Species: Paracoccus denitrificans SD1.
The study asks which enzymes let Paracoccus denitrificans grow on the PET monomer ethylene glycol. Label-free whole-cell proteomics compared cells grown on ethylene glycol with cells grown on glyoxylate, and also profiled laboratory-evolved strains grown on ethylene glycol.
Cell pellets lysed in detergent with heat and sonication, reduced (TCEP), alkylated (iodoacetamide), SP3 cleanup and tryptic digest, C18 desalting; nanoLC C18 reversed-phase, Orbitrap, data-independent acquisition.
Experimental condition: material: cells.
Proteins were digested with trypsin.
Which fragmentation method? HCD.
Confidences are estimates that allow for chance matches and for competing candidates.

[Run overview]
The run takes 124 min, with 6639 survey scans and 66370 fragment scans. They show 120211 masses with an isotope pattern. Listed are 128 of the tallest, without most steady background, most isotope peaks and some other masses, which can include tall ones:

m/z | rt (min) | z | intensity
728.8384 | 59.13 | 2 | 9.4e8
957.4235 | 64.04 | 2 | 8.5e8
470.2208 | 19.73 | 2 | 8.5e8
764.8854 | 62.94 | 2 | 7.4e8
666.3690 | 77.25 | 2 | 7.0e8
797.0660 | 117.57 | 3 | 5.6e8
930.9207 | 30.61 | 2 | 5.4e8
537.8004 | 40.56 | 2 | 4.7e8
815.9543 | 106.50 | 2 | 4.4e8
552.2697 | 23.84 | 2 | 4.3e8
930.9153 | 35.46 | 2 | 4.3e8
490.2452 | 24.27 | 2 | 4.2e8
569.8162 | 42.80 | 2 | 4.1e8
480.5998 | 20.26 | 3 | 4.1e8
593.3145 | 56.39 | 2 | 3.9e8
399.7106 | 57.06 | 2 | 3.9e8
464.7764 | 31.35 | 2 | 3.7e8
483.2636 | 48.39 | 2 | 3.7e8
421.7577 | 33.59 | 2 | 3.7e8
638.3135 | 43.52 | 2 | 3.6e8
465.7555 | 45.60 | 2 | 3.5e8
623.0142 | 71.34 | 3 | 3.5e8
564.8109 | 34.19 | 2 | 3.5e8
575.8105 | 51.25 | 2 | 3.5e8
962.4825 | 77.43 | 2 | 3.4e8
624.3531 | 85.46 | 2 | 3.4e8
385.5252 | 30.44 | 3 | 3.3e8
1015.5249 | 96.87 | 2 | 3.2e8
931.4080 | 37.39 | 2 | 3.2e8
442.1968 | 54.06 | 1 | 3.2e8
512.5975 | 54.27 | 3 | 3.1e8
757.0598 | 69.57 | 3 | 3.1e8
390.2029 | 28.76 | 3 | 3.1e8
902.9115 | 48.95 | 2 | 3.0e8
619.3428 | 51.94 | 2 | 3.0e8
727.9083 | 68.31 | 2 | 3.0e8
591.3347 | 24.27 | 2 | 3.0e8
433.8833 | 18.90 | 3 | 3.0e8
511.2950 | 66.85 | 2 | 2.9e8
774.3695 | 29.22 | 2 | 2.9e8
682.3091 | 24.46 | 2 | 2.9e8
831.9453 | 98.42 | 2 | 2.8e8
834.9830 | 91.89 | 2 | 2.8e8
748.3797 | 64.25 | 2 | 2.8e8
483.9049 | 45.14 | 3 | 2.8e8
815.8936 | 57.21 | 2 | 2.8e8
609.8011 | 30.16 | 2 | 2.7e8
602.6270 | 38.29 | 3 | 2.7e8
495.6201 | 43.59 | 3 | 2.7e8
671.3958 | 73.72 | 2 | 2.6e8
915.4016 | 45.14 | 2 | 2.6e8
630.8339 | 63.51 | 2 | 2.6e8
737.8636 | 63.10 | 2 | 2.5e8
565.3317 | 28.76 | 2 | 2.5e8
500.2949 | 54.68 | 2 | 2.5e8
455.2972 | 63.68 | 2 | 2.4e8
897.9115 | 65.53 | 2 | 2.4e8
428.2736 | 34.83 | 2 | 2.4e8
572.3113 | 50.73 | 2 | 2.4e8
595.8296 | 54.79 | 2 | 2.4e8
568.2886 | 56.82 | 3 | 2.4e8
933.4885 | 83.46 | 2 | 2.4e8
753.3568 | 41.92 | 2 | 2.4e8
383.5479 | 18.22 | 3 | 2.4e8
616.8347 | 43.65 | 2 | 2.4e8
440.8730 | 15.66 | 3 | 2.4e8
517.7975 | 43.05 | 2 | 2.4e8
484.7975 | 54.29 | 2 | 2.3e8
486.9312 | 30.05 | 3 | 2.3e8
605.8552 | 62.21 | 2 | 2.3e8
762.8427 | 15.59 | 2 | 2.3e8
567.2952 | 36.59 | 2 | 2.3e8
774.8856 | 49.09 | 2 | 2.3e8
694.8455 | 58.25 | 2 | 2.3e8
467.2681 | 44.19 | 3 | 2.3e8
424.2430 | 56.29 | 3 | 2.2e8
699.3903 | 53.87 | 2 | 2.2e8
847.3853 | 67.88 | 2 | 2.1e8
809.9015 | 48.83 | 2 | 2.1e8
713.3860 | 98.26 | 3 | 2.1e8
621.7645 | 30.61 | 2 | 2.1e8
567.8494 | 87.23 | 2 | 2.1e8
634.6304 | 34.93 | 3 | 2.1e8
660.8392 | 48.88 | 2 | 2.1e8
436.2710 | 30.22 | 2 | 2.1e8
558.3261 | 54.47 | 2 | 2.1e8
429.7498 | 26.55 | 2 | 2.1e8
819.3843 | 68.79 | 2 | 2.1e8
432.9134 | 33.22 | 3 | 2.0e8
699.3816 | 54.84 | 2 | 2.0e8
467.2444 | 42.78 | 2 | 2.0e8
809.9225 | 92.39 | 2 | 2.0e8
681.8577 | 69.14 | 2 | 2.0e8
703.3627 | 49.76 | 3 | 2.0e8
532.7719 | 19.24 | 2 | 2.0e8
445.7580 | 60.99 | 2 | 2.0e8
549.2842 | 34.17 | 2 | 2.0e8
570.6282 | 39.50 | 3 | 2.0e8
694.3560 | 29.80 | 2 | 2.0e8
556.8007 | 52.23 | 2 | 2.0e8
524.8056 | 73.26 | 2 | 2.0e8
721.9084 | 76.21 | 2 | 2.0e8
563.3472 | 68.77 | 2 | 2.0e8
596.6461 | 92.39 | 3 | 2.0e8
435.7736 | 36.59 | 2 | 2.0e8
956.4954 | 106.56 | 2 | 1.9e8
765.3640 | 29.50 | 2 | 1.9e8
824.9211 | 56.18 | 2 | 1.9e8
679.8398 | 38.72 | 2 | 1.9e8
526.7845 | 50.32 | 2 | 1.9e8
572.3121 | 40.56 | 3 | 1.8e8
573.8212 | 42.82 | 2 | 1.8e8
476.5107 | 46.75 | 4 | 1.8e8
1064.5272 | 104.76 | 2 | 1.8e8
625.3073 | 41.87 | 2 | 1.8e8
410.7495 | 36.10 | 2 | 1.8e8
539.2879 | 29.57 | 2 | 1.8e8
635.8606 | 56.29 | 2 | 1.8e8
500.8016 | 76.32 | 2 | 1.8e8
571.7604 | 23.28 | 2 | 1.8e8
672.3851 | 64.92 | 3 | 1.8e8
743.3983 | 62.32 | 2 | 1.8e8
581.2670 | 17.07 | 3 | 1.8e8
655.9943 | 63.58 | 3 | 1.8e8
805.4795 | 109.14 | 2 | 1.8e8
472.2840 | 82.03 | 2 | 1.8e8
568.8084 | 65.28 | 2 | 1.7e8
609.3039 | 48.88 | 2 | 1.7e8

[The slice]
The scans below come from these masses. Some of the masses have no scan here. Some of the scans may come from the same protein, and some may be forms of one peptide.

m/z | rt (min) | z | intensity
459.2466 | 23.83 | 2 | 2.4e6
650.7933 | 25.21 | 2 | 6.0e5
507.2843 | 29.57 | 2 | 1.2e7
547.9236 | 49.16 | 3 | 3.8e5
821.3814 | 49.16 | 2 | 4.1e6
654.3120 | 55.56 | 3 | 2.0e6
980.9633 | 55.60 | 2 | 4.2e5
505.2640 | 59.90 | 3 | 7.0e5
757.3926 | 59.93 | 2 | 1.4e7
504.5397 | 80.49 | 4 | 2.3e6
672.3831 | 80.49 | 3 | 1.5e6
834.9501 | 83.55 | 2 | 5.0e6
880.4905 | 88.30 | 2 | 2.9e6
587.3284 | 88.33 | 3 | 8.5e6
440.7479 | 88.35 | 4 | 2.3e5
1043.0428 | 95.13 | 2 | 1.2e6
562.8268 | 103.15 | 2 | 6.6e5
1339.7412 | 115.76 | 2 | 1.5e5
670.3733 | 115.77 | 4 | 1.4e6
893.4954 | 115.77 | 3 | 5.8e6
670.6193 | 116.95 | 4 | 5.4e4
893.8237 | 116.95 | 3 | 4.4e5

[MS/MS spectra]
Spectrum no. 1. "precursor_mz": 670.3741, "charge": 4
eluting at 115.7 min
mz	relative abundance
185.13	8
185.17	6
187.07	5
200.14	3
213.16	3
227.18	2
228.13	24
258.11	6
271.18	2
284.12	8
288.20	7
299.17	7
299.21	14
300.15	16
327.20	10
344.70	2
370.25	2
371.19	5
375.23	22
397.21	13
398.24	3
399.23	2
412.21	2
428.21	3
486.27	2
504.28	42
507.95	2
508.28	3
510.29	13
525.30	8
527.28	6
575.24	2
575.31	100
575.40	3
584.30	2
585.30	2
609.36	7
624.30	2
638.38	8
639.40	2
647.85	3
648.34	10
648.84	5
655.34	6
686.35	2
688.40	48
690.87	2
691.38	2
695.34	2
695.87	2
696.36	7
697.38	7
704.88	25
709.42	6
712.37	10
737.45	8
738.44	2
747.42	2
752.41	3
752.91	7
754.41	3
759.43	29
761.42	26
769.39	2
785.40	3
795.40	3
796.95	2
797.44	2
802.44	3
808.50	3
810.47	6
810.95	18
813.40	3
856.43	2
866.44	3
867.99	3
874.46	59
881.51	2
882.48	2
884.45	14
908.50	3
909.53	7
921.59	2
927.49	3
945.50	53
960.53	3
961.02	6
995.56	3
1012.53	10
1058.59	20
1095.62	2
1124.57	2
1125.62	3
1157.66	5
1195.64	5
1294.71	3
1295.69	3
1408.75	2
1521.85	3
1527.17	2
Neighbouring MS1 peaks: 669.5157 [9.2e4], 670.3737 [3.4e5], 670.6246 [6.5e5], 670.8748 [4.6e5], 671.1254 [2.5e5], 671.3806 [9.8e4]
Suggested sequence: VGAVAENATAKPGELLVLADALAESLR
Probability: 99%
Assignments: y2 at 288.20 | y3 at 375.23 | y4 at 504.28 | y5 at 575.31 | y6 at 688.40 | y6++ at 344.70 | y7 at 759.43 | y8 at 874.46 | y9 at 945.50 | y10 at 1058.59 | y11 at 1157.66 | b3 at 228.13 | b4 at 327.20 | b5 at 398.24 | b6 at 527.28 | b8 at 712.37 | b9 at 813.40 | b10 at 884.45 | b11 at 1012.53 | b15 at 1408.75 | b15++ at 704.88 | b16++ at 761.42 | b17++ at 810.95 | b20++ at 960.53 | y2-NH3 at 271.18 | y4-H2O at 486.27 | y9-H2O at 927.49 | b7-NH3 at 624.30 | b8-NH3 at 695.34 | b9-H2O at 795.40 | b10-H2O at 866.44 | b15-H2O++ at 695.87 | b15-NH3++ at 696.36 | b16-H2O++ at 752.41 | b16-NH3++ at 752.91 | b17-NH3++ at 802.44 | a3 at 200.14 | a4 at 299.21 | a5 at 370.25 | int(LA) at 185.13 | int(LV-CO) at 185.17 | int(GE) at 187.07 | int(LV) at 213.16 | int(LL) at 227.18 | int(ADA) at 258.11 | int(PGE) at 284.12 | int(GAVA) at 299.17 | int(VAE) at 300.15 | int(AVAE) at 371.19 | int(PGEL) at 397.21 | int(PGELL) at 510.29 | int(PGELLV) at 609.36 | b20++ M+1 at 961.02

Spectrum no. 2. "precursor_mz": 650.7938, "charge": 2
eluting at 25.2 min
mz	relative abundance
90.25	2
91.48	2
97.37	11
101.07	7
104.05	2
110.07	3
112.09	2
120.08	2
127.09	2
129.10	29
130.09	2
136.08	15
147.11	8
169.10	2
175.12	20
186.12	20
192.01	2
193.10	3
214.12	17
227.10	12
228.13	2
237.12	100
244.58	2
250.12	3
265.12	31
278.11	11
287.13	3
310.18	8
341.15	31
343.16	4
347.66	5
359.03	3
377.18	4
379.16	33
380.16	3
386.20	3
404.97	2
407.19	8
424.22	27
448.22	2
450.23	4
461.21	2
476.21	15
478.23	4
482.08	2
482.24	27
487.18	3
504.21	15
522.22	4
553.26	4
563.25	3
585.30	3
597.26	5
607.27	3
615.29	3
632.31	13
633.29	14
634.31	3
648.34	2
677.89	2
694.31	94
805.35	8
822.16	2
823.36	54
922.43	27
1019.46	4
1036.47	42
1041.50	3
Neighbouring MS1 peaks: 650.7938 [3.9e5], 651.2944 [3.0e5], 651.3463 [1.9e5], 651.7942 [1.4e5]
Suggested sequence: TYNVEPDGSYR
Probability: 99%
Assignments: y1 at 175.12 | y4 at 482.24 | y5 at 597.26 | y6 at 694.31 | y6++ at 347.66 | y7 at 823.36 | y8 at 922.43 | y9 at 1036.47 | b2 at 265.12 | b3 at 379.16 | b4 at 478.23 | b5 at 607.27 | y7-H2O at 805.35 | a2 at 237.12 | a4 at 450.23 | int(NV-CO) at 186.12 | int(NV) at 214.12 | int(EP) at 227.10 | int(YN-CO) at 250.12 | int(YN) at 278.11 | int(NVE) at 343.16 | int(YNV) at 377.18 | imm R-NH3 at 112.09 | imm Y at 136.08

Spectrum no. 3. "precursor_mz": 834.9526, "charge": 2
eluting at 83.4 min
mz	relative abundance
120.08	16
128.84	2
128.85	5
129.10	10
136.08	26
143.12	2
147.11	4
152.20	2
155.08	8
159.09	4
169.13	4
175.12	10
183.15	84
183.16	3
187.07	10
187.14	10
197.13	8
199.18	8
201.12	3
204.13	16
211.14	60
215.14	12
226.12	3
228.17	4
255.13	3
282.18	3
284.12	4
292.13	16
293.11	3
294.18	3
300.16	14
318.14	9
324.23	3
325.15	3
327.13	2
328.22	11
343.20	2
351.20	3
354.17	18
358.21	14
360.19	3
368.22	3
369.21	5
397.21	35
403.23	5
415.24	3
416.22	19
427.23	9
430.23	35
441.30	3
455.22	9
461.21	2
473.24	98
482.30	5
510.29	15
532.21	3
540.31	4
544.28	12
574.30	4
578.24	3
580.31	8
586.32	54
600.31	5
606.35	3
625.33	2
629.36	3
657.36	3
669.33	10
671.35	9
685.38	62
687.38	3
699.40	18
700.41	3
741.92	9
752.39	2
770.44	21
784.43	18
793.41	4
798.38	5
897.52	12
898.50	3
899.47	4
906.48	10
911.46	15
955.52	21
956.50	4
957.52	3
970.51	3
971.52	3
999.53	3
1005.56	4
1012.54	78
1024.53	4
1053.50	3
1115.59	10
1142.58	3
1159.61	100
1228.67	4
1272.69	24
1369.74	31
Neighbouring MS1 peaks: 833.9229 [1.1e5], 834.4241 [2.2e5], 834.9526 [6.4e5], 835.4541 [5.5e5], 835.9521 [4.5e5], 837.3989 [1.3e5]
Suggested sequence: ADLPIFGGQAIIGPDGK
Probability: 99%
Assignments: y1 at 147.11 | y2 at 204.13 | y4 at 416.22 | y5 at 473.24 | y6 at 586.32 | y7 at 699.40 | y8 at 770.44 | y9 at 898.50 | y10 at 955.52 | y11 at 1012.54 | y12 at 1159.61 | y12++ at 580.31 | y13 at 1272.69 | y14 at 1369.74 | y14++ at 685.38 | y15++ at 741.92 | b2 at 187.07 | b3 at 300.16 | b4 at 397.21 | b5 at 510.29 | b6 at 657.36 | b9 at 899.47 | b10 at 970.51 | y1-H2O at 129.10 | y5-H2O at 455.22 | y12-NH3 at 1142.58 | a4 at 369.21 | a5 at 482.30 | a6 at 629.36 | int(GP) at 155.08 | int(LP-CO) at 183.15 | int(LP) at 211.14 | int(LPI) at 324.23 | int(GPDG) at 327.13 | int(PIF) at 358.21 | int(PIFG) at 415.24 | int(PIFGGQ) at 600.31 | imm F at 120.08

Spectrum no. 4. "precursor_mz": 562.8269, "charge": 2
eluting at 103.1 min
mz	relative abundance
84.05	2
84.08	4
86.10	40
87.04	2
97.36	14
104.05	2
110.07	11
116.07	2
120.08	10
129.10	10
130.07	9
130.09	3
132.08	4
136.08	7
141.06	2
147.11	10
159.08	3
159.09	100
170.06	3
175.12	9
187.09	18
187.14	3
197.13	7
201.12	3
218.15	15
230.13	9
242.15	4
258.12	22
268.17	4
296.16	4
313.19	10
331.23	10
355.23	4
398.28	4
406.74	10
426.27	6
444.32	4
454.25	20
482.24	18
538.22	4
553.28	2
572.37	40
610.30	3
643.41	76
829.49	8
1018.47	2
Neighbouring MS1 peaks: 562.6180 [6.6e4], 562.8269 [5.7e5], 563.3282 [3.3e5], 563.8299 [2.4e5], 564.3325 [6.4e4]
Suggested sequence: (-17.03)-QLAWAGALLAK
Probability: 99%
Assignments: y1 at 147.11 | y2 at 218.15 | y3 at 331.23 | y4 at 444.32 | y6 at 572.37 | y7 at 643.41 | y8 at 829.49 | b3 at 296.16 | b4 at 482.24 | b5 at 553.28 | b6 at 610.30 | y1-H2O at 129.10 | y1-NH3 at 130.09 | y2-NH3 at 201.12 | y8-NH3++ at 406.74 | a1 at 84.05 | a2 at 197.13 | a3 at 268.17 | a4 at 454.25 | int(AW-CO) at 230.13 | int(GAL) at 242.15 | int(AW) at 258.12 | int(AGAL) at 313.19 | int(GALL) at 355.23 | imm K-NH3 at 84.08 | imm L/I at 86.10 | imm W at 159.09

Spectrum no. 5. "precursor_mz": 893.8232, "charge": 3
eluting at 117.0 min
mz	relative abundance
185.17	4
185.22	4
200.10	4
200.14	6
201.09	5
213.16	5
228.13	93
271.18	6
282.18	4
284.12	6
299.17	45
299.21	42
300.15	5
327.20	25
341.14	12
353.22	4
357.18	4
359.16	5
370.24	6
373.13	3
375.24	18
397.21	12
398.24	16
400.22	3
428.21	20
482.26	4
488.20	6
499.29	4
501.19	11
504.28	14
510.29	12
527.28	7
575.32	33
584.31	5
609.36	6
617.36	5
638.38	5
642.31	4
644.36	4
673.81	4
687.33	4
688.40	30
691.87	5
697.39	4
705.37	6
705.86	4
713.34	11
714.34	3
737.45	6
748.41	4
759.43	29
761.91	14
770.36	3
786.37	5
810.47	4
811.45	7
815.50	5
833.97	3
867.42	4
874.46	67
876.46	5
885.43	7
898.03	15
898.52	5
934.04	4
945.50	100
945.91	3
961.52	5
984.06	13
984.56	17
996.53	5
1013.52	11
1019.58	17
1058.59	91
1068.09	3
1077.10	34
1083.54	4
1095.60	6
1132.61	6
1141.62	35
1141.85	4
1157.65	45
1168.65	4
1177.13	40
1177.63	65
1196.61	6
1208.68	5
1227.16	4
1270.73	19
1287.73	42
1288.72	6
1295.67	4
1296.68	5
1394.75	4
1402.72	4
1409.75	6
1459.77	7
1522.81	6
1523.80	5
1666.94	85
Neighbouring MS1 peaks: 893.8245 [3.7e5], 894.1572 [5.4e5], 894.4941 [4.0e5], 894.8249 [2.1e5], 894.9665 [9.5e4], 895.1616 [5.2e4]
Against scan 1, this peptide measures about 0.98 Da heavier. Shared peaks include that scan's y4, y5, y6, y7, y8, y9, y10 and y11. Shifted by that mass, divided by the ion's charge: scan 1's b8 to 713.34, b10 to 885.43, b11 to 1013.52, b15 to 1409.75, b15++ to 705.37.
Suggested sequence: VGAVAEN(+0.98)ATAKPGELLVLADALAESLR
Probability: 99%
Assignments: y3 at 375.24 | y4 at 504.28 | y5 at 575.32 | y6 at 688.40 | y7 at 759.43 | y8 at 874.46 | y9 at 945.50 | y10 at 1058.59 | y11 at 1157.65 | y12 at 1270.73 | y16 at 1666.94 | y16++ at 833.97 | y17++ at 898.03 | y19++ at 984.06 | y20++ at 1019.58 | y21++ at 1077.10 | y22++ at 1141.62 | y23++ at 1177.13 | b3 at 228.13 | b4 at 327.20 | b5 at 398.24 | b6 at 527.28 | b7 at 642.31 | b8 at 713.34 | b10 at 885.43 | b11 at 1013.52 | b13++ at 584.31 | b15 at 1409.75 | b15++ at 705.37 | b16 at 1522.81 | b16++ at 761.91 | b17++ at 811.45 | b21++ at 996.53 | b25++ at 1196.61 | y2-NH3 at 271.18 | y14-NH3++ at 748.41 | y21-H2O++ at 1068.09 | y22-H2O++ at 1132.61 | b10-H2O at 867.42 | a3 at 200.14 | a4 at 299.21 | a5 at 370.24 | a6 at 499.29 | int(LV-CO) at 185.17 | int(AE) at 201.09 | int(LV) at 213.16 | int(PGE) at 284.12 | int(GAVA) at 299.17 | int(VAE) at 300.15 | int(N(+0.98)ATA) at 359.16 | int(PGEL) at 397.21 | int(PGELL) at 510.29 | int(PGELLV) at 609.36 | y19++ M+1 at 984.56 | y23++ M+1 at 1177.63

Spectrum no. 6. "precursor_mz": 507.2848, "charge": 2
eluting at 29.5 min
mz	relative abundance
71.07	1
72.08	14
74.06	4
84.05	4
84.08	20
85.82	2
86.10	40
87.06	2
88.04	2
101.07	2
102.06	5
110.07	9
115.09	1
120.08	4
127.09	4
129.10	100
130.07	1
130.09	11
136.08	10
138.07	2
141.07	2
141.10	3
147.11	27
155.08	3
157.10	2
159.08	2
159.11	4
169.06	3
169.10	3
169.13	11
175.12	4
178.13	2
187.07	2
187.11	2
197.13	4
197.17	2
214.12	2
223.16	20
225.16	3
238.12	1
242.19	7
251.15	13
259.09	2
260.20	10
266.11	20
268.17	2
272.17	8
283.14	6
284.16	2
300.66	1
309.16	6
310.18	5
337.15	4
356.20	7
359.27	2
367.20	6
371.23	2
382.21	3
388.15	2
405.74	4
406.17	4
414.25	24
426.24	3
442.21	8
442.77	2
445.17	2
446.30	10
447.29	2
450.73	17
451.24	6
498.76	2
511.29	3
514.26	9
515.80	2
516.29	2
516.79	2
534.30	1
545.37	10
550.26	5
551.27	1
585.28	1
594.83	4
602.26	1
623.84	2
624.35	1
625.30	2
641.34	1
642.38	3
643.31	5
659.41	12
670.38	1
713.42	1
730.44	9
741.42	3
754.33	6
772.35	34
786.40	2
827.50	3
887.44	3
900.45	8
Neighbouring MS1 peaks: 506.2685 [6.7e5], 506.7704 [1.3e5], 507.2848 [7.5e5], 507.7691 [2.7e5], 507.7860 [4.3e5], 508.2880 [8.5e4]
Suggested sequence: EGPANVSVIK
Probability: 99%
Assignments: y1 at 147.11 | y2 at 260.20 | y3 at 359.27 | y4 at 446.30 | y5 at 545.37 | y6 at 659.41 | y7 at 730.44 | y8 at 827.50 | y8++ at 414.25 | y9++ at 442.77 | b2 at 187.07 | y1-H2O at 129.10 | y1-NH3 at 130.09 | y2-H2O at 242.19 | y6-NH3 at 642.38 | y7-NH3 at 713.42 | y8-NH3++ at 405.74 | b2-H2O at 169.06 | b3-H2O at 266.11 | b4-H2O at 337.15 | b6-H2O at 550.26 | a1 at 102.06 | a2 at 159.08 | int(PAN) at 283.14 | int(PANV) at 382.21 | imm V at 72.08 | imm E-H2O at 84.05 | imm K-NH3 at 84.08 | imm L/I at 86.10 | imm N at 87.06

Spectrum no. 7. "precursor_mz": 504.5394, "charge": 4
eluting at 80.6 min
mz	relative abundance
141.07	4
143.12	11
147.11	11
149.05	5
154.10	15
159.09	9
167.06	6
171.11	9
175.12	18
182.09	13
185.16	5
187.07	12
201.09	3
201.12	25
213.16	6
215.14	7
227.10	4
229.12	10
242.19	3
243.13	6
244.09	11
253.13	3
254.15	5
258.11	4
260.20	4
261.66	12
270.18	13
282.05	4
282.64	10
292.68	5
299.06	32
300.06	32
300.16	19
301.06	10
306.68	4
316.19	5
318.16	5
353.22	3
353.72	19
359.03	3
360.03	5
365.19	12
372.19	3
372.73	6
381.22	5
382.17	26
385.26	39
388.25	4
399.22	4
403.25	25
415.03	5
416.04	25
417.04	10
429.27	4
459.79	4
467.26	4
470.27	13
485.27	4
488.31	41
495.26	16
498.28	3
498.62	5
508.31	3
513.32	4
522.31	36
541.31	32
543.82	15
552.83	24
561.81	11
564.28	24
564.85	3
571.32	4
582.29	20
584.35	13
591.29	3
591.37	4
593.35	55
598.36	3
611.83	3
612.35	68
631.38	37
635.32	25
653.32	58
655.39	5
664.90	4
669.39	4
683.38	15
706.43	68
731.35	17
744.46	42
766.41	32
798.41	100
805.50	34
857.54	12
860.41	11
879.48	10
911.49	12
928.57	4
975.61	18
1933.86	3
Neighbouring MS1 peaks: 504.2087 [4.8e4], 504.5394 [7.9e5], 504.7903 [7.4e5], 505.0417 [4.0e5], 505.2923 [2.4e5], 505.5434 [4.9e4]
Suggested sequence: VRDVAAADLEGLVLAHPLR
Probability: 99%
Assignments: y1 at 175.12 | y3 at 385.26 | y4 at 522.31 | y4++ at 261.66 | y5 at 593.35 | y6 at 706.43 | y6++ at 353.72 | y7 at 805.50 | y7++ at 403.25 | y8++ at 459.79 | y9 at 975.61 | y9++ at 488.31 | y10++ at 552.83 | b4 at 470.27 | b5 at 541.31 | b6 at 612.35 | b6++ at 306.68 | b7 at 683.38 | b8 at 798.41 | b9 at 911.49 | y10-H2O++ at 543.82 | a6 at 584.35 | int(VA-CO) at 143.12 | int(VA) at 171.11 | int(LV-CO) at 185.16 | int(AD) at 187.07 | int(DL-CO) at 201.12 | int(LV) at 213.16 | int(LE-CO) at 215.14 | int(DL) at 229.12 | int(LE) at 243.13 | int(AAD) at 258.11 | int(GLV) at 270.18 | int(ADL) at 300.16 | int(EGLV) at 399.22

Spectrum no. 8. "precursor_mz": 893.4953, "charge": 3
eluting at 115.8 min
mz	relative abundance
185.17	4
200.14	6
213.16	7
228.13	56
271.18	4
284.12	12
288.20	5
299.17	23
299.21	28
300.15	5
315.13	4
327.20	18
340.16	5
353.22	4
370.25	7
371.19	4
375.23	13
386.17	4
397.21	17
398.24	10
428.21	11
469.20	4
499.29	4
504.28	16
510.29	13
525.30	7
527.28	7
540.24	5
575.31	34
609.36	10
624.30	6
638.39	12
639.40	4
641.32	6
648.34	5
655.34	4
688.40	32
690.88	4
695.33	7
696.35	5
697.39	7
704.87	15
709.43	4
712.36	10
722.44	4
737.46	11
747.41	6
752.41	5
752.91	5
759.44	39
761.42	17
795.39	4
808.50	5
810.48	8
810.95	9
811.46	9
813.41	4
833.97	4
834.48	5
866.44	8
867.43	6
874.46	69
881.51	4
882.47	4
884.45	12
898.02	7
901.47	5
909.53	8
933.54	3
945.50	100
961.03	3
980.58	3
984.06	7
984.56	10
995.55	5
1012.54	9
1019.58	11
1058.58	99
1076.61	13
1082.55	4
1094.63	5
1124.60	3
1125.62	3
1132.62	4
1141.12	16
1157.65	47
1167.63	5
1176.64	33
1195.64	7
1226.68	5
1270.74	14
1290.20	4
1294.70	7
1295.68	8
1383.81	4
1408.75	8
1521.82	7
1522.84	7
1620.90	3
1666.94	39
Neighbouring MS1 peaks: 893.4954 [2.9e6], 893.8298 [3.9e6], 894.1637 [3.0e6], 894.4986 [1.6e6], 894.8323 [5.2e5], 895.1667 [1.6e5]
Same neutral mass as scan 1, in a different charge state and at about the same time. Shared peaks include that scan's y4, y5, y6, y7, y8, y9, y10 and y11.
Suggested sequence: VGAVAENATAKPGELLVLADALAESLR
Probability: 99%
Assignments: y2 at 288.20 | y3 at 375.23 | y4 at 504.28 | y5 at 575.31 | y6 at 688.40 | y7 at 759.44 | y8 at 874.46 | y9 at 945.50 | y10 at 1058.58 | y11 at 1157.65 | y12 at 1270.74 | y16 at 1666.94 | y16++ at 833.97 | y17++ at 898.02 | y18++ at 933.54 | y19++ at 984.06 | y20++ at 1019.58 | y21++ at 1076.61 | y22++ at 1141.12 | y23++ at 1176.64 | y26++ at 1290.20 | b3 at 228.13 | b4 at 327.20 | b5 at 398.24 | b6 at 527.28 | b7 at 641.32 | b8 at 712.36 | b9 at 813.41 | b10 at 884.45 | b11 at 1012.54 | b15 at 1408.75 | b15++ at 704.87 | b16 at 1521.82 | b16++ at 761.42 | b17 at 1620.90 | b17++ at 810.95 | y2-NH3 at 271.18 | y23-H2O++ at 1167.63 | b7-NH3 at 624.30 | b8-NH3 at 695.33 | b10-H2O at 866.44 | b16-H2O++ at 752.41 | b16-NH3++ at 752.91 | a3 at 200.14 | a4 at 299.21 | a5 at 370.25 | a6 at 499.29 | int(LV-CO) at 185.17 | int(LV) at 213.16 | int(PGE) at 284.12 | int(GAVA) at 299.17 | int(AEN) at 315.13 | int(AVAE) at 371.19 | int(AENA) at 386.17 | int(PGEL) at 397.21 | int(PGELL) at 510.29 | int(PGELLV) at 609.36 | b17++ M+1 at 811.46 | y16++ M+1 at 834.48 | y19++ M+1 at 984.56

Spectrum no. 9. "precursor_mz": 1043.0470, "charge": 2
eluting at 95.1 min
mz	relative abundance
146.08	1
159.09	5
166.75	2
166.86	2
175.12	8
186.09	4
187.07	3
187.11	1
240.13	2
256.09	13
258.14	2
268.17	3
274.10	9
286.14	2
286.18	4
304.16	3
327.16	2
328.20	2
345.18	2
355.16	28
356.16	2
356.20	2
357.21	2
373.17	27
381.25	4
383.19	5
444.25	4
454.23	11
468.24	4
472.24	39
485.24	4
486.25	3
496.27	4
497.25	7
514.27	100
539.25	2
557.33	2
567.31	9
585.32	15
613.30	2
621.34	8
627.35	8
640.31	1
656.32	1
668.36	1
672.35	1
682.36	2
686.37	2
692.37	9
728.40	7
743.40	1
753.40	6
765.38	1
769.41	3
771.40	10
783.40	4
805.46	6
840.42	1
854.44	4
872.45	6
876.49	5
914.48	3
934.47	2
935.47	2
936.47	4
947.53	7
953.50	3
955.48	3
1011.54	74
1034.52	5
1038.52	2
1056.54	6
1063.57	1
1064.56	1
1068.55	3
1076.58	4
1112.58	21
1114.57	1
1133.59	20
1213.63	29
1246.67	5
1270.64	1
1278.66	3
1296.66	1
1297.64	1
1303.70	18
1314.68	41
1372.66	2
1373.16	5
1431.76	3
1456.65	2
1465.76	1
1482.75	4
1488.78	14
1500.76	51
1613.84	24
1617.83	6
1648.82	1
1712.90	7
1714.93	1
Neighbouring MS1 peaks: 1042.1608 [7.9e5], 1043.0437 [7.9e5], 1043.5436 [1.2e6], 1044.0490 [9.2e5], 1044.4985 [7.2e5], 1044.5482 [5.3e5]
Suggested sequence: DASVVIWTTTPWTIPQNR
Probability: 90%
Assignments: y1 at 175.12 | y4 at 514.27 | y5 at 627.35 | y6 at 728.40 | y7 at 914.48 | y8 at 1011.54 | y9 at 1112.58 | y10 at 1213.63 | y11 at 1314.68 | y12 at 1500.76 | y13 at 1613.84 | y14 at 1712.90 | b2 at 187.07 | b3 at 274.10 | b4 at 373.17 | b5 at 472.24 | b6 at 585.32 | b7 at 771.40 | b8 at 872.45 | y4-NH3 at 497.25 | y11-H2O at 1296.66 | y11-NH3 at 1297.64 | y12-H2O at 1482.75 | b3-H2O at 256.09 | b4-H2O at 355.16 | b5-H2O at 454.23 | b6-H2O at 567.31 | b7-H2O at 753.40 | b8-H2O at 854.44 | b9-H2O at 955.48 | b10-H2O at 1056.54 | a4 at 345.18 | a5 at 444.25 | a6 at 557.33 | a7 at 743.40 | parent-NH3++ at 1034.52 | int(SV) at 187.11 | int(ASV-H2O) at 240.13 | int(ASV) at 258.14 | int(SVV-H2O) at 268.17 | int(SVV) at 286.18 | int(ASVV) at 357.21 | imm W at 159.09
Further peaks fit a co-eluting peptide: IGLGGAEGQGLGEAALAGFIER/2 at m/z 1043.55, with y2 at 304.16 | y5 at 621.34 | y6 at 692.37 | b9 at 783.40 | y7 at 805.46 | b10 at 840.42 | y8 at 876.49 | y9 at 947.53 | b11 at 953.50 | y10 at 1076.58 | y11 at 1133.59 | y12 at 1246.67 | y13 at 1303.70 | y14 at 1431.76 | b17 at 1465.76 | y15 at 1488.78 | y16 at 1617.83

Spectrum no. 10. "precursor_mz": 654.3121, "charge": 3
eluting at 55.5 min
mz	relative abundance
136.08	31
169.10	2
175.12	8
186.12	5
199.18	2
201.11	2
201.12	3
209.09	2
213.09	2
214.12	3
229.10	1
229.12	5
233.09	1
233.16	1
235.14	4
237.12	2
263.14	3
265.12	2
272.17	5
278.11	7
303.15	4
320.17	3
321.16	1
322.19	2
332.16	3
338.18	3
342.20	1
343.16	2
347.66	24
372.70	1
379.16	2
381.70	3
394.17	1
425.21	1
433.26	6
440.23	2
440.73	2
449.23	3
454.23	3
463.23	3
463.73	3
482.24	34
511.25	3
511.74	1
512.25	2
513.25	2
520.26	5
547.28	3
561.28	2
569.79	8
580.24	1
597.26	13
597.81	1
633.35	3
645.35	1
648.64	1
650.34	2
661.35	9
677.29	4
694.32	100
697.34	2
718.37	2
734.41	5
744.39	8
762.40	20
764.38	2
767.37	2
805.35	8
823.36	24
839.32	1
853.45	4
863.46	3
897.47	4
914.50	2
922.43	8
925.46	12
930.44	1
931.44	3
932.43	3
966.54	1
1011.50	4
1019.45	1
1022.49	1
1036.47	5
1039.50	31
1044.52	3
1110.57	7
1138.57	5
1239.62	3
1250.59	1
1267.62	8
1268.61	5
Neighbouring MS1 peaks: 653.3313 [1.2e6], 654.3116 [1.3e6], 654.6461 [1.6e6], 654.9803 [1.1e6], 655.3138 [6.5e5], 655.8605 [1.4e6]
Against scan 2, this peptide measures about 660.34 Da heavier. Shared peaks include scan 2's y1, y4, y5, y6, y6++, y7, y8 and y9. Moved by the same mass: that scan's b2 to 925.46 (b7 here), b3 to 1039.50 (b8 here), b4 to 1138.57 (b9 here), b5 to 1267.62 (b10 here).
Suggested sequence: YRLPMTYNVEPDGSYR
Probability: 99%
Assignments: y1 at 175.12 | y2 at 338.18 | y3 at 425.21 | y4 at 482.24 | y5 at 597.26 | y6 at 694.32 | y6++ at 347.66 | y7 at 823.36 | y8 at 922.43 | y9 at 1036.47 | b2 at 320.17 | b3 at 433.26 | b5 at 661.35 | b6 at 762.40 | b6++ at 381.70 | b7 at 925.46 | b7++ at 463.23 | b8 at 1039.50 | b8++ at 520.26 | b9 at 1138.57 | b9++ at 569.79 | b10 at 1267.62 | y2-NH3 at 321.16 | y5-NH3 at 580.24 | y6-NH3 at 677.29 | y7-H2O at 805.35 | y9-NH3 at 1019.45 | b2-NH3 at 303.15 | b6-H2O at 744.39 | b6-H2O++ at 372.70 | b7-H2O++ at 454.23 | b8-H2O++ at 511.25 | b8-NH3++ at 511.74 | b9-NH3++ at 561.28 | b10-NH3 at 1250.59 | a5 at 633.35 | a7 at 897.47 | a8 at 1011.50 | a9 at 1110.57 | a10 at 1239.62 | parent-NH3+++ at 648.64 | int(NV-CO) at 186.12 | int(PM-CO) at 201.11 | int(VE-CO) at 201.12 | int(PD) at 213.09 | int(NV) at 214.12 | int(PM) at 229.10 | int(VE) at 229.12 | int(TY-CO) at 237.12 | int(TY) at 265.12 | int(YN) at 278.11 | int(NVE) at 343.16 | int(TYN) at 379.16 | imm Y at 136.08

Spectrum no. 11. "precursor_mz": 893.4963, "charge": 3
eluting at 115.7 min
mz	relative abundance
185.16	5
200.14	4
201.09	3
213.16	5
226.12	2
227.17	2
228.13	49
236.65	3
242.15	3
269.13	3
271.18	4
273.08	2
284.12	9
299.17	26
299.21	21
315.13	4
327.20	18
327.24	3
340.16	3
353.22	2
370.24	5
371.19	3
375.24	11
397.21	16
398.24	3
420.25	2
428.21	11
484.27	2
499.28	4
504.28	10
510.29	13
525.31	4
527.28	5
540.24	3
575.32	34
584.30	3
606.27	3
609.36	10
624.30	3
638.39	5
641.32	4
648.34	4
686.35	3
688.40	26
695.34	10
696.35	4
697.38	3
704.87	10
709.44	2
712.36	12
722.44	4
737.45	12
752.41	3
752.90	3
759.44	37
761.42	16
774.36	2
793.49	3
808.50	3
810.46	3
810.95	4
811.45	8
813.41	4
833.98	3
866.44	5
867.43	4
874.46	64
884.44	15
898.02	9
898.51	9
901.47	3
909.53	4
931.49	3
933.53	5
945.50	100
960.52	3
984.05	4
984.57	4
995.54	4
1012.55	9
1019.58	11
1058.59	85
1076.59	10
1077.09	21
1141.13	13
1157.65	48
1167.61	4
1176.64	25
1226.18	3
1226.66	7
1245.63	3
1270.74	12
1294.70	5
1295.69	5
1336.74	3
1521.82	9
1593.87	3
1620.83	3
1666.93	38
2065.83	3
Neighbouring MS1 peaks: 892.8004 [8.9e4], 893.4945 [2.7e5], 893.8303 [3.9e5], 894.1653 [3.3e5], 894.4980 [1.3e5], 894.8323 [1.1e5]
Same neutral mass as scan 1, in a different charge state and at about the same time. The peaks in common include scan 1's y4, y5, y6, y7, y8, y9, y10 and y11.
Suggested sequence: VGAVAENATAKPGELLVLADALAESLR
Probability: 99%
Assignments: y3 at 375.24 | y4 at 504.28 | y5 at 575.32 | y6 at 688.40 | y7 at 759.44 | y8 at 874.46 | y9 at 945.50 | y10 at 1058.59 | y11 at 1157.65 | y12 at 1270.74 | y16 at 1666.93 | y16++ at 833.98 | y17++ at 898.02 | y18++ at 933.53 | y19++ at 984.05 | y20++ at 1019.58 | y21++ at 1076.59 | y22++ at 1141.13 | y23++ at 1176.64 | y24++ at 1226.18 | b3 at 228.13 | b4 at 327.20 | b5 at 398.24 | b6 at 527.28 | b7 at 641.32 | b8 at 712.36 | b9 at 813.41 | b10 at 884.44 | b11 at 1012.55 | b14++ at 648.34 | b15++ at 704.87 | b16 at 1521.82 | b16++ at 761.42 | b17++ at 810.95 | b20++ at 960.52 | y2-NH3 at 271.18 | b7-NH3 at 624.30 | b8-NH3 at 695.34 | b10-H2O at 866.44 | b10-NH3 at 867.43 | b15-NH3++ at 696.35 | b16-H2O++ at 752.41 | b16-NH3++ at 752.90 | a3 at 200.14 | a4 at 299.21 | a5 at 370.24 | a6 at 499.28 | int(LV-CO) at 185.16 | int(AE) at 201.09 | int(LV) at 213.16 | int(LL) at 227.17 | int(AVA) at 242.15 | int(PGE) at 284.12 | int(GAVA) at 299.17 | int(AEN) at 315.13 | int(AVAE) at 371.19 | int(PGEL) at 397.21 | int(PGELL) at 510.29 | int(PGELLV) at 609.36 | b17++ M+1 at 811.45 | y21++ M+1 at 1077.09

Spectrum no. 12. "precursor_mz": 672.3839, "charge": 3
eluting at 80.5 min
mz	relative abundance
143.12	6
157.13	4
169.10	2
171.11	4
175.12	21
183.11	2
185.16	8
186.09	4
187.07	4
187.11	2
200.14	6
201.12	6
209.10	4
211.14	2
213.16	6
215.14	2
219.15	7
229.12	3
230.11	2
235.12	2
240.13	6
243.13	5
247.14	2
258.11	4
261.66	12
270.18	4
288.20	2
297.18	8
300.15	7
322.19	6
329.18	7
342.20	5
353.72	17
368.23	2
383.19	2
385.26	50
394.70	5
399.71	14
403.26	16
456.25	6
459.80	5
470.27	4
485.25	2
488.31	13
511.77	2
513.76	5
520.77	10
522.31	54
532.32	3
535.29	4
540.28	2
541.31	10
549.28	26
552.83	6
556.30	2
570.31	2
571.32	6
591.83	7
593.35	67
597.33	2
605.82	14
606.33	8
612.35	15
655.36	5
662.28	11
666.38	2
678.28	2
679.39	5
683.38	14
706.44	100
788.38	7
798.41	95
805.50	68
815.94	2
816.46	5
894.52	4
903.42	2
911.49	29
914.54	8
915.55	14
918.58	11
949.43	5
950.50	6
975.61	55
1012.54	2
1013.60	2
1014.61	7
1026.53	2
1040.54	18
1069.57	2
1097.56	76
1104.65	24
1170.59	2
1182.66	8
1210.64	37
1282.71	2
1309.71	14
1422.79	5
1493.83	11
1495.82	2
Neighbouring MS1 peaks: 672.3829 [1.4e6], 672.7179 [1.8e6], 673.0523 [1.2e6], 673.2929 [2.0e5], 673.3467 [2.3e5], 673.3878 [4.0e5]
The same neutral mass as scan 7, at another charge and at about the same time. The peaks in common include that scan's y6, y6++, y7, y7++, y8++, y9, y9++ and y10++.
Suggested sequence: VRDVAAADLEGLVLAHPLR
Probability: 99%
Assignments: y1 at 175.12 | y2 at 288.20 | y3 at 385.26 | y4 at 522.31 | y4++ at 261.66 | y5 at 593.35 | y5++ at 297.18 | y6 at 706.44 | y6++ at 353.72 | y7 at 805.50 | y7++ at 403.26 | y8 at 918.58 | y8++ at 459.80 | y9 at 975.61 | y9++ at 488.31 | y10 at 1104.65 | y10++ at 552.83 | b4 at 470.27 | b5 at 541.31 | b6 at 612.35 | b7 at 683.38 | b7++ at 342.20 | b8 at 798.41 | b8++ at 399.71 | b9 at 911.49 | b9++ at 456.25 | b10 at 1040.54 | b10++ at 520.77 | b11 at 1097.56 | b11++ at 549.28 | b12 at 1210.64 | b12++ at 605.82 | b13 at 1309.71 | b13++ at 655.36 | b14 at 1422.79 | b15 at 1493.83 | b16++ at 815.94 | y3-NH3 at 368.23 | b10-H2O++ at 511.77 | b11-H2O++ at 540.28 | a10 at 1012.54 | a11 at 1069.57 | parent-H2O+++ at 666.38 | int(VA-CO) at 143.12 | int(VA) at 171.11 | int(LV-CO) at 185.16 | int(AD) at 187.07 | int(DL-CO) at 201.12 | int(AH) at 209.10 | int(PL) at 211.14 | int(LV) at 213.16 | int(LE-CO) at 215.14 | int(DL) at 229.12 | int(HP) at 235.12 | int(LE) at 243.13 | int(AAD) at 258.11 | int(GLV) at 270.18 | int(ADL) at 300.15 | int(LAH) at 322.19

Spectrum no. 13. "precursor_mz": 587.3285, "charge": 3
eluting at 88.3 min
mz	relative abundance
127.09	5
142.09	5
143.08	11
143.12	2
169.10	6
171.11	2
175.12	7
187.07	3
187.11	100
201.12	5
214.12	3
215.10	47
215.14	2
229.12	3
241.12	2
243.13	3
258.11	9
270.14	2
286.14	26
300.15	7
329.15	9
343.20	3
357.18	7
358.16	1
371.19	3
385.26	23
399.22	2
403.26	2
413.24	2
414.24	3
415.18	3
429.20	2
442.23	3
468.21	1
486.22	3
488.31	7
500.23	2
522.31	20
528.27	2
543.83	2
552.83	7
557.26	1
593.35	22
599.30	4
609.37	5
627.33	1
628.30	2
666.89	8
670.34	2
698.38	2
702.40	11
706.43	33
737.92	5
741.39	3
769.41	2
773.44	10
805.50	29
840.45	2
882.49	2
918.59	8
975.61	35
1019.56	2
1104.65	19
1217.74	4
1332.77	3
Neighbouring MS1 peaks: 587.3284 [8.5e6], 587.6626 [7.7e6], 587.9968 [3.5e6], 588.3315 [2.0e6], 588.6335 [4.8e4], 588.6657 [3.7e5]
Relative to scan 7, the neutral mass is about 255.16 Da lighter. Shared peaks include that scan's y4, y5, y6, y7, y7++, y9, y9++ and y10++. Shifted by that mass: that scan's b4 to 215.10 (b2 here), b5 to 286.14 (b3 here), b6 to 357.18 (b4 here).
Suggested sequence: DVAAADLEGLVLAHPLR
Probability: 99%
Assignments: y1 at 175.12 | y3 at 385.26 | y4 at 522.31 | y5 at 593.35 | y6 at 706.43 | y7 at 805.50 | y7++ at 403.26 | y8 at 918.59 | y9 at 975.61 | y9++ at 488.31 | y10 at 1104.65 | y10++ at 552.83 | y11 at 1217.74 | y11++ at 609.37 | y12 at 1332.77 | y12++ at 666.89 | y13++ at 702.40 | y14++ at 737.92 | y15++ at 773.44 | b2 at 215.10 | b3 at 286.14 | b4 at 357.18 | y10-H2O++ at 543.83 | a2 at 187.11 | int(AA) at 143.08 | int(VA-CO) at 143.12 | int(VA) at 171.11 | int(AD) at 187.07 | int(DL-CO) at 201.12 | int(AAA) at 214.12 | int(LE-CO) at 215.14 | int(DL) at 229.12 | int(LE) at 243.13 | int(AAD) at 258.11 | int(ADL) at 300.15 | int(AAAD) at 329.15 | int(DLE) at 358.16 | int(AADL) at 371.19 | int(EGLV) at 399.22 | int(LEGL) at 413.24 | int(DLEG) at 415.18 | int(ADLE) at 429.20

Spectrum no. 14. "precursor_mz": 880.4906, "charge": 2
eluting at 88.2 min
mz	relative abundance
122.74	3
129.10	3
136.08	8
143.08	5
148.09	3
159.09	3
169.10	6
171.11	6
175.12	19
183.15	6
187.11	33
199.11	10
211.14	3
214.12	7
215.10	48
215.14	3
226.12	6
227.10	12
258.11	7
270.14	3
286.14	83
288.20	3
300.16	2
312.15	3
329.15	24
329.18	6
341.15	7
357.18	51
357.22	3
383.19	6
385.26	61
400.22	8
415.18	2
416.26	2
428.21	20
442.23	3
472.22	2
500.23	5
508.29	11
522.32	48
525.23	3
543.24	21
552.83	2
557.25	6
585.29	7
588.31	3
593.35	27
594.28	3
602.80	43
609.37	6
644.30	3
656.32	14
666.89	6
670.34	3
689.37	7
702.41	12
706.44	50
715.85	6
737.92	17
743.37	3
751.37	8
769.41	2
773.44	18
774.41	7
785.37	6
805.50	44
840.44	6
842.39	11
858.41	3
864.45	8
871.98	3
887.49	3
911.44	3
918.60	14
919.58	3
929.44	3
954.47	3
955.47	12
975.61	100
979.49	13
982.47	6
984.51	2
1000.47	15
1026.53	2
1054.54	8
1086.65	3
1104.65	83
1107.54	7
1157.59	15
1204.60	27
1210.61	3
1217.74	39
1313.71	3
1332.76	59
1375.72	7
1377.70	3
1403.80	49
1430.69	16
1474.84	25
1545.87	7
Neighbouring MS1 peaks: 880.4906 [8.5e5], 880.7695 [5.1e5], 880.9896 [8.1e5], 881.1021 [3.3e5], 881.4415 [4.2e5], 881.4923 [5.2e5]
The same neutral mass as scan 13, at another charge and at about the same time. The peaks in common include that scan's y10++, y11, y11++, y12, y12++, y13++, y14++ and y15++.
Suggested sequence: DVAAADLEGLVLAHPLR
Probability: 99%
Assignments: y1 at 175.12 | y2 at 288.20 | y3 at 385.26 | y4 at 522.32 | y5 at 593.35 | y6 at 706.44 | y7 at 805.50 | y8 at 918.60 | y9 at 975.61 | y10 at 1104.65 | y10++ at 552.83 | y11 at 1217.74 | y11++ at 609.37 | y12 at 1332.76 | y12++ at 666.89 | y13 at 1403.80 | y13++ at 702.41 | y14 at 1474.84 | y14++ at 737.92 | y15 at 1545.87 | y15++ at 773.44 | b2 at 215.10 | b3 at 286.14 | b4 at 357.18 | b5 at 428.21 | b6 at 543.24 | b7 at 656.32 | b8 at 785.37 | b9 at 842.39 | b10 at 955.47 | b11 at 1054.54 | b14 at 1375.72 | y10-H2O at 1086.65 | b6-H2O at 525.23 | a2 at 187.11 | a4 at 329.18 | a5 at 400.22 | parent-NH3++ at 871.98 | int(AA) at 143.08 | int(VA) at 171.11 | int(PL-CO) at 183.15 | int(PL) at 211.14 | int(AAA) at 214.12 | int(AAD) at 258.11 | int(ADL) at 300.16 | int(AAAD) at 329.15 | int(DLEG) at 415.18
Further peaks fit a co-eluting peptide: FGPDGGLVDAAPLPEPQDIQDGYLR/3 at m/z 880.77, with y4 at 508.29 | b7 at 644.30 | y6 at 751.37 | y7 at 864.45 | b10 at 929.44 | y8 at 979.49 | b11 at 1000.47 | y9 at 1107.54 | y10 at 1204.60 | b13 at 1210.61 | y12 at 1430.69

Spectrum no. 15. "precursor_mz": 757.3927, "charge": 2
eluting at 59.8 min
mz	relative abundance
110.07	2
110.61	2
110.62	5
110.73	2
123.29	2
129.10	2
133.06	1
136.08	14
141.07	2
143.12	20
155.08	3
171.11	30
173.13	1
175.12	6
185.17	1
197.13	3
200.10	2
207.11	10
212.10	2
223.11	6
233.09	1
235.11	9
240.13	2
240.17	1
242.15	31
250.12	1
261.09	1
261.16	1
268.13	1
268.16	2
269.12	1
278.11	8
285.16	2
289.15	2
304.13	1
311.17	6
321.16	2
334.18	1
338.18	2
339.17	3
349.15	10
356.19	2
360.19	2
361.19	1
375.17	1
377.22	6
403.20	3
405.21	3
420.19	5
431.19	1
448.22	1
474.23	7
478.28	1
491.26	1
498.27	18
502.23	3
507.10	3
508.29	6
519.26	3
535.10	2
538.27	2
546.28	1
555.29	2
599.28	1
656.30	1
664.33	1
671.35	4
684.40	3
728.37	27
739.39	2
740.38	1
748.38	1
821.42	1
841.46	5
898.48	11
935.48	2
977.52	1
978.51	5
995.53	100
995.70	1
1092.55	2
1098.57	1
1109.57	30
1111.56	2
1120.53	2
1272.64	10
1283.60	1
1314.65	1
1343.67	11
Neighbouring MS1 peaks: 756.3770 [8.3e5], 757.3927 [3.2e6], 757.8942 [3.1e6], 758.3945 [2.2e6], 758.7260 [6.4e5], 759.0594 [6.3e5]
Suggested sequence: AVAYNPGIGYGLYR
Probability: 99%
Assignments: y1 at 175.12 | y2 at 338.18 | y4 at 508.29 | y5 at 671.35 | y6 at 728.37 | y7 at 841.46 | y8 at 898.48 | y9 at 995.53 | y9++ at 498.27 | y10 at 1109.57 | y10++ at 555.29 | y11 at 1272.64 | y12 at 1343.67 | b2 at 171.11 | b3 at 242.15 | b4 at 405.21 | b5 at 519.26 | y2-NH3 at 321.16 | y4-NH3 at 491.26 | y9-NH3 at 978.51 | y10-NH3 at 1092.55 | b5-NH3 at 502.23 | b6-NH3 at 599.28 | b7-NH3 at 656.30 | a2 at 143.12 | a4 at 377.22 | int(PG) at 155.08 | int(AY-CO) at 207.11 | int(NP) at 212.10 | int(AY) at 235.11 | int(YN-CO) at 250.12 | int(PGI) at 268.16 | int(NPG) at 269.12 | int(YN) at 278.11 | int(VAY) at 334.18 | int(AYN) at 349.15 | int(YNP) at 375.17 | int(VAYN) at 448.22 | imm Y at 136.08

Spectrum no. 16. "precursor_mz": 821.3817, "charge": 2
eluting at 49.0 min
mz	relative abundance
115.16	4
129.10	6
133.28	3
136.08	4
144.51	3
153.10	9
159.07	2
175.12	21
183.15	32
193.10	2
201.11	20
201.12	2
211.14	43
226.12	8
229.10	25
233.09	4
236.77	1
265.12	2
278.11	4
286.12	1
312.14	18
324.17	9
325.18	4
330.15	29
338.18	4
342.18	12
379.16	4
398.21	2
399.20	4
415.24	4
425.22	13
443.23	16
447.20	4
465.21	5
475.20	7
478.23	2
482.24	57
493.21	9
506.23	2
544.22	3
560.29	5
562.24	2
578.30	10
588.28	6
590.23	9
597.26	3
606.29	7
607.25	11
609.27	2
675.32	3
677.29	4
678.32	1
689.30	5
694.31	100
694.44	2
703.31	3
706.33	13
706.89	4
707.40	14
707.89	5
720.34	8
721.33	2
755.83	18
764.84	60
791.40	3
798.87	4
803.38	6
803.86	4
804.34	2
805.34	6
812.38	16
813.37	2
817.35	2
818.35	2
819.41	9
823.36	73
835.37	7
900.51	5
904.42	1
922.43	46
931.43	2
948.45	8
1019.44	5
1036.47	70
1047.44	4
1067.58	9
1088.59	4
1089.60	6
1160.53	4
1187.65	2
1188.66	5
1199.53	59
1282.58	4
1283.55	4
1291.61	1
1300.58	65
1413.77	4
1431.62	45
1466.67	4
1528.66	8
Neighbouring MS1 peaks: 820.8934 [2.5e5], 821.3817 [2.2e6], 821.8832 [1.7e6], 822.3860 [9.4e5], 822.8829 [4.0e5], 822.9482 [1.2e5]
Compared with scan 10, the neutral mass is about 319.17 Da lighter. Recurring here: that scan's y1, y2, y4, y5, y6, y7, y8 and y9. Shifted by that mass: that scan's b5 to 342.18 (b3 here), b6 to 443.23 (b4 here), b7 to 606.29 (b5 here), b8 to 720.34 (b6 here), b9 to 819.41 (b7 here).
Suggested sequence: LPMTYNVEPDGSYR
Probability: 99%
Assignments: y1 at 175.12 | y2 at 338.18 | y4 at 482.24 | y5 at 597.26 | y6 at 694.31 | y7 at 823.36 | y8 at 922.43 | y9 at 1036.47 | y10 at 1199.53 | y11 at 1300.58 | y12 at 1431.62 | y13++ at 764.84 | b2 at 211.14 | b3 at 342.18 | b4 at 443.23 | b5 at 606.29 | b6 at 720.34 | b7 at 819.41 | b8 at 948.45 | b10 at 1160.53 | y6-NH3 at 677.29 | y7-H2O at 805.34 | y8-H2O at 904.42 | y9-NH3 at 1019.44 | y11-H2O at 1282.58 | y11-NH3 at 1283.55 | y13-H2O++ at 755.83 | b3-H2O at 324.17 | b5-H2O at 588.28 | b6-NH3 at 703.31 | b8-NH3 at 931.43 | a2 at 183.15 | a4 at 415.24 | a5 at 578.30 | parent-H2O++ at 812.38 | int(PM-CO) at 201.11 | int(PM) at 229.10 | int(MT) at 233.09 | int(TY) at 265.12 | int(YN) at 278.11 | int(PMT-H2O) at 312.14 | int(PMT) at 330.15 | int(TYN) at 379.16 | int(TYNV) at 478.23 | int(PMTY) at 493.21 | int(YNVE) at 506.23 | int(PMTYN) at 607.25 | int(PMTYNV) at 706.33 | imm Y at 136.08

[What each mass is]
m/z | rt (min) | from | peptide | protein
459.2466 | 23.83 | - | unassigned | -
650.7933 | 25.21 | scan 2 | TYNVEPDGSYR | ileS
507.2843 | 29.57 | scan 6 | EGPANVSVIK | ileS
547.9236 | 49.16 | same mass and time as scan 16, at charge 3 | LPMTYNVEPDGSYR | ileS
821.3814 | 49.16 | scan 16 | LPMTYNVEPDGSYR | ileS
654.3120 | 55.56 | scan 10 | YRLPMTYNVEPDGSYR | ileS
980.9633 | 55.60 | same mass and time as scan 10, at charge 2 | YRLPMTYNVEPDGSYR | ileS
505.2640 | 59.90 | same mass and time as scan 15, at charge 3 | AVAYNPGIGYGLYR | ileS
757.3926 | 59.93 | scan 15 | AVAYNPGIGYGLYR | ileS
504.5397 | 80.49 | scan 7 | VRDVAAADLEGLVLAHPLR | ileS
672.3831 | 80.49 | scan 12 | VRDVAAADLEGLVLAHPLR | ileS
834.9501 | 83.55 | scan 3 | ADLPIFGGQAIIGPDGK | ileS
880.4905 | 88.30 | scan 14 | DVAAADLEGLVLAHPLR | ileS
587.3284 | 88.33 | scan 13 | DVAAADLEGLVLAHPLR | ileS
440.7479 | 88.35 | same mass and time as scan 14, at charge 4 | DVAAADLEGLVLAHPLR | ileS
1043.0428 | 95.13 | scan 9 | DASVVIWTTTPWTIPQNR | ileS
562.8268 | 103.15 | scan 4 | (-17.03)-QLAWAGALLAK | ileS
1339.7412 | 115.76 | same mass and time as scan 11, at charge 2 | VGAVAENATAKPGELLVLADALAESLR | ileS
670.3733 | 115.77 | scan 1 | VGAVAENATAKPGELLVLADALAESLR | ileS
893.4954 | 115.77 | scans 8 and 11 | VGAVAENATAKPGELLVLADALAESLR | ileS
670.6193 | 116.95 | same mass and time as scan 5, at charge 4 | VGAVAEN(+0.98)ATAKPGELLVLADALAESLR | ileS
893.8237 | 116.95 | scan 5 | VGAVAEN(+0.98)ATAKPGELLVLADALAESLR | ileS

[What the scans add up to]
- Scans 1, 2, 3, 4, 5, 6, 7, 8, 9, 10, 11, 12, 13, 14, 15 and 16: 11 peptides of Isoleucine--tRNA ligase (ileS, A1B835). These scans cover residues 252-310, 321-339 and 386-439 of its 987 residues.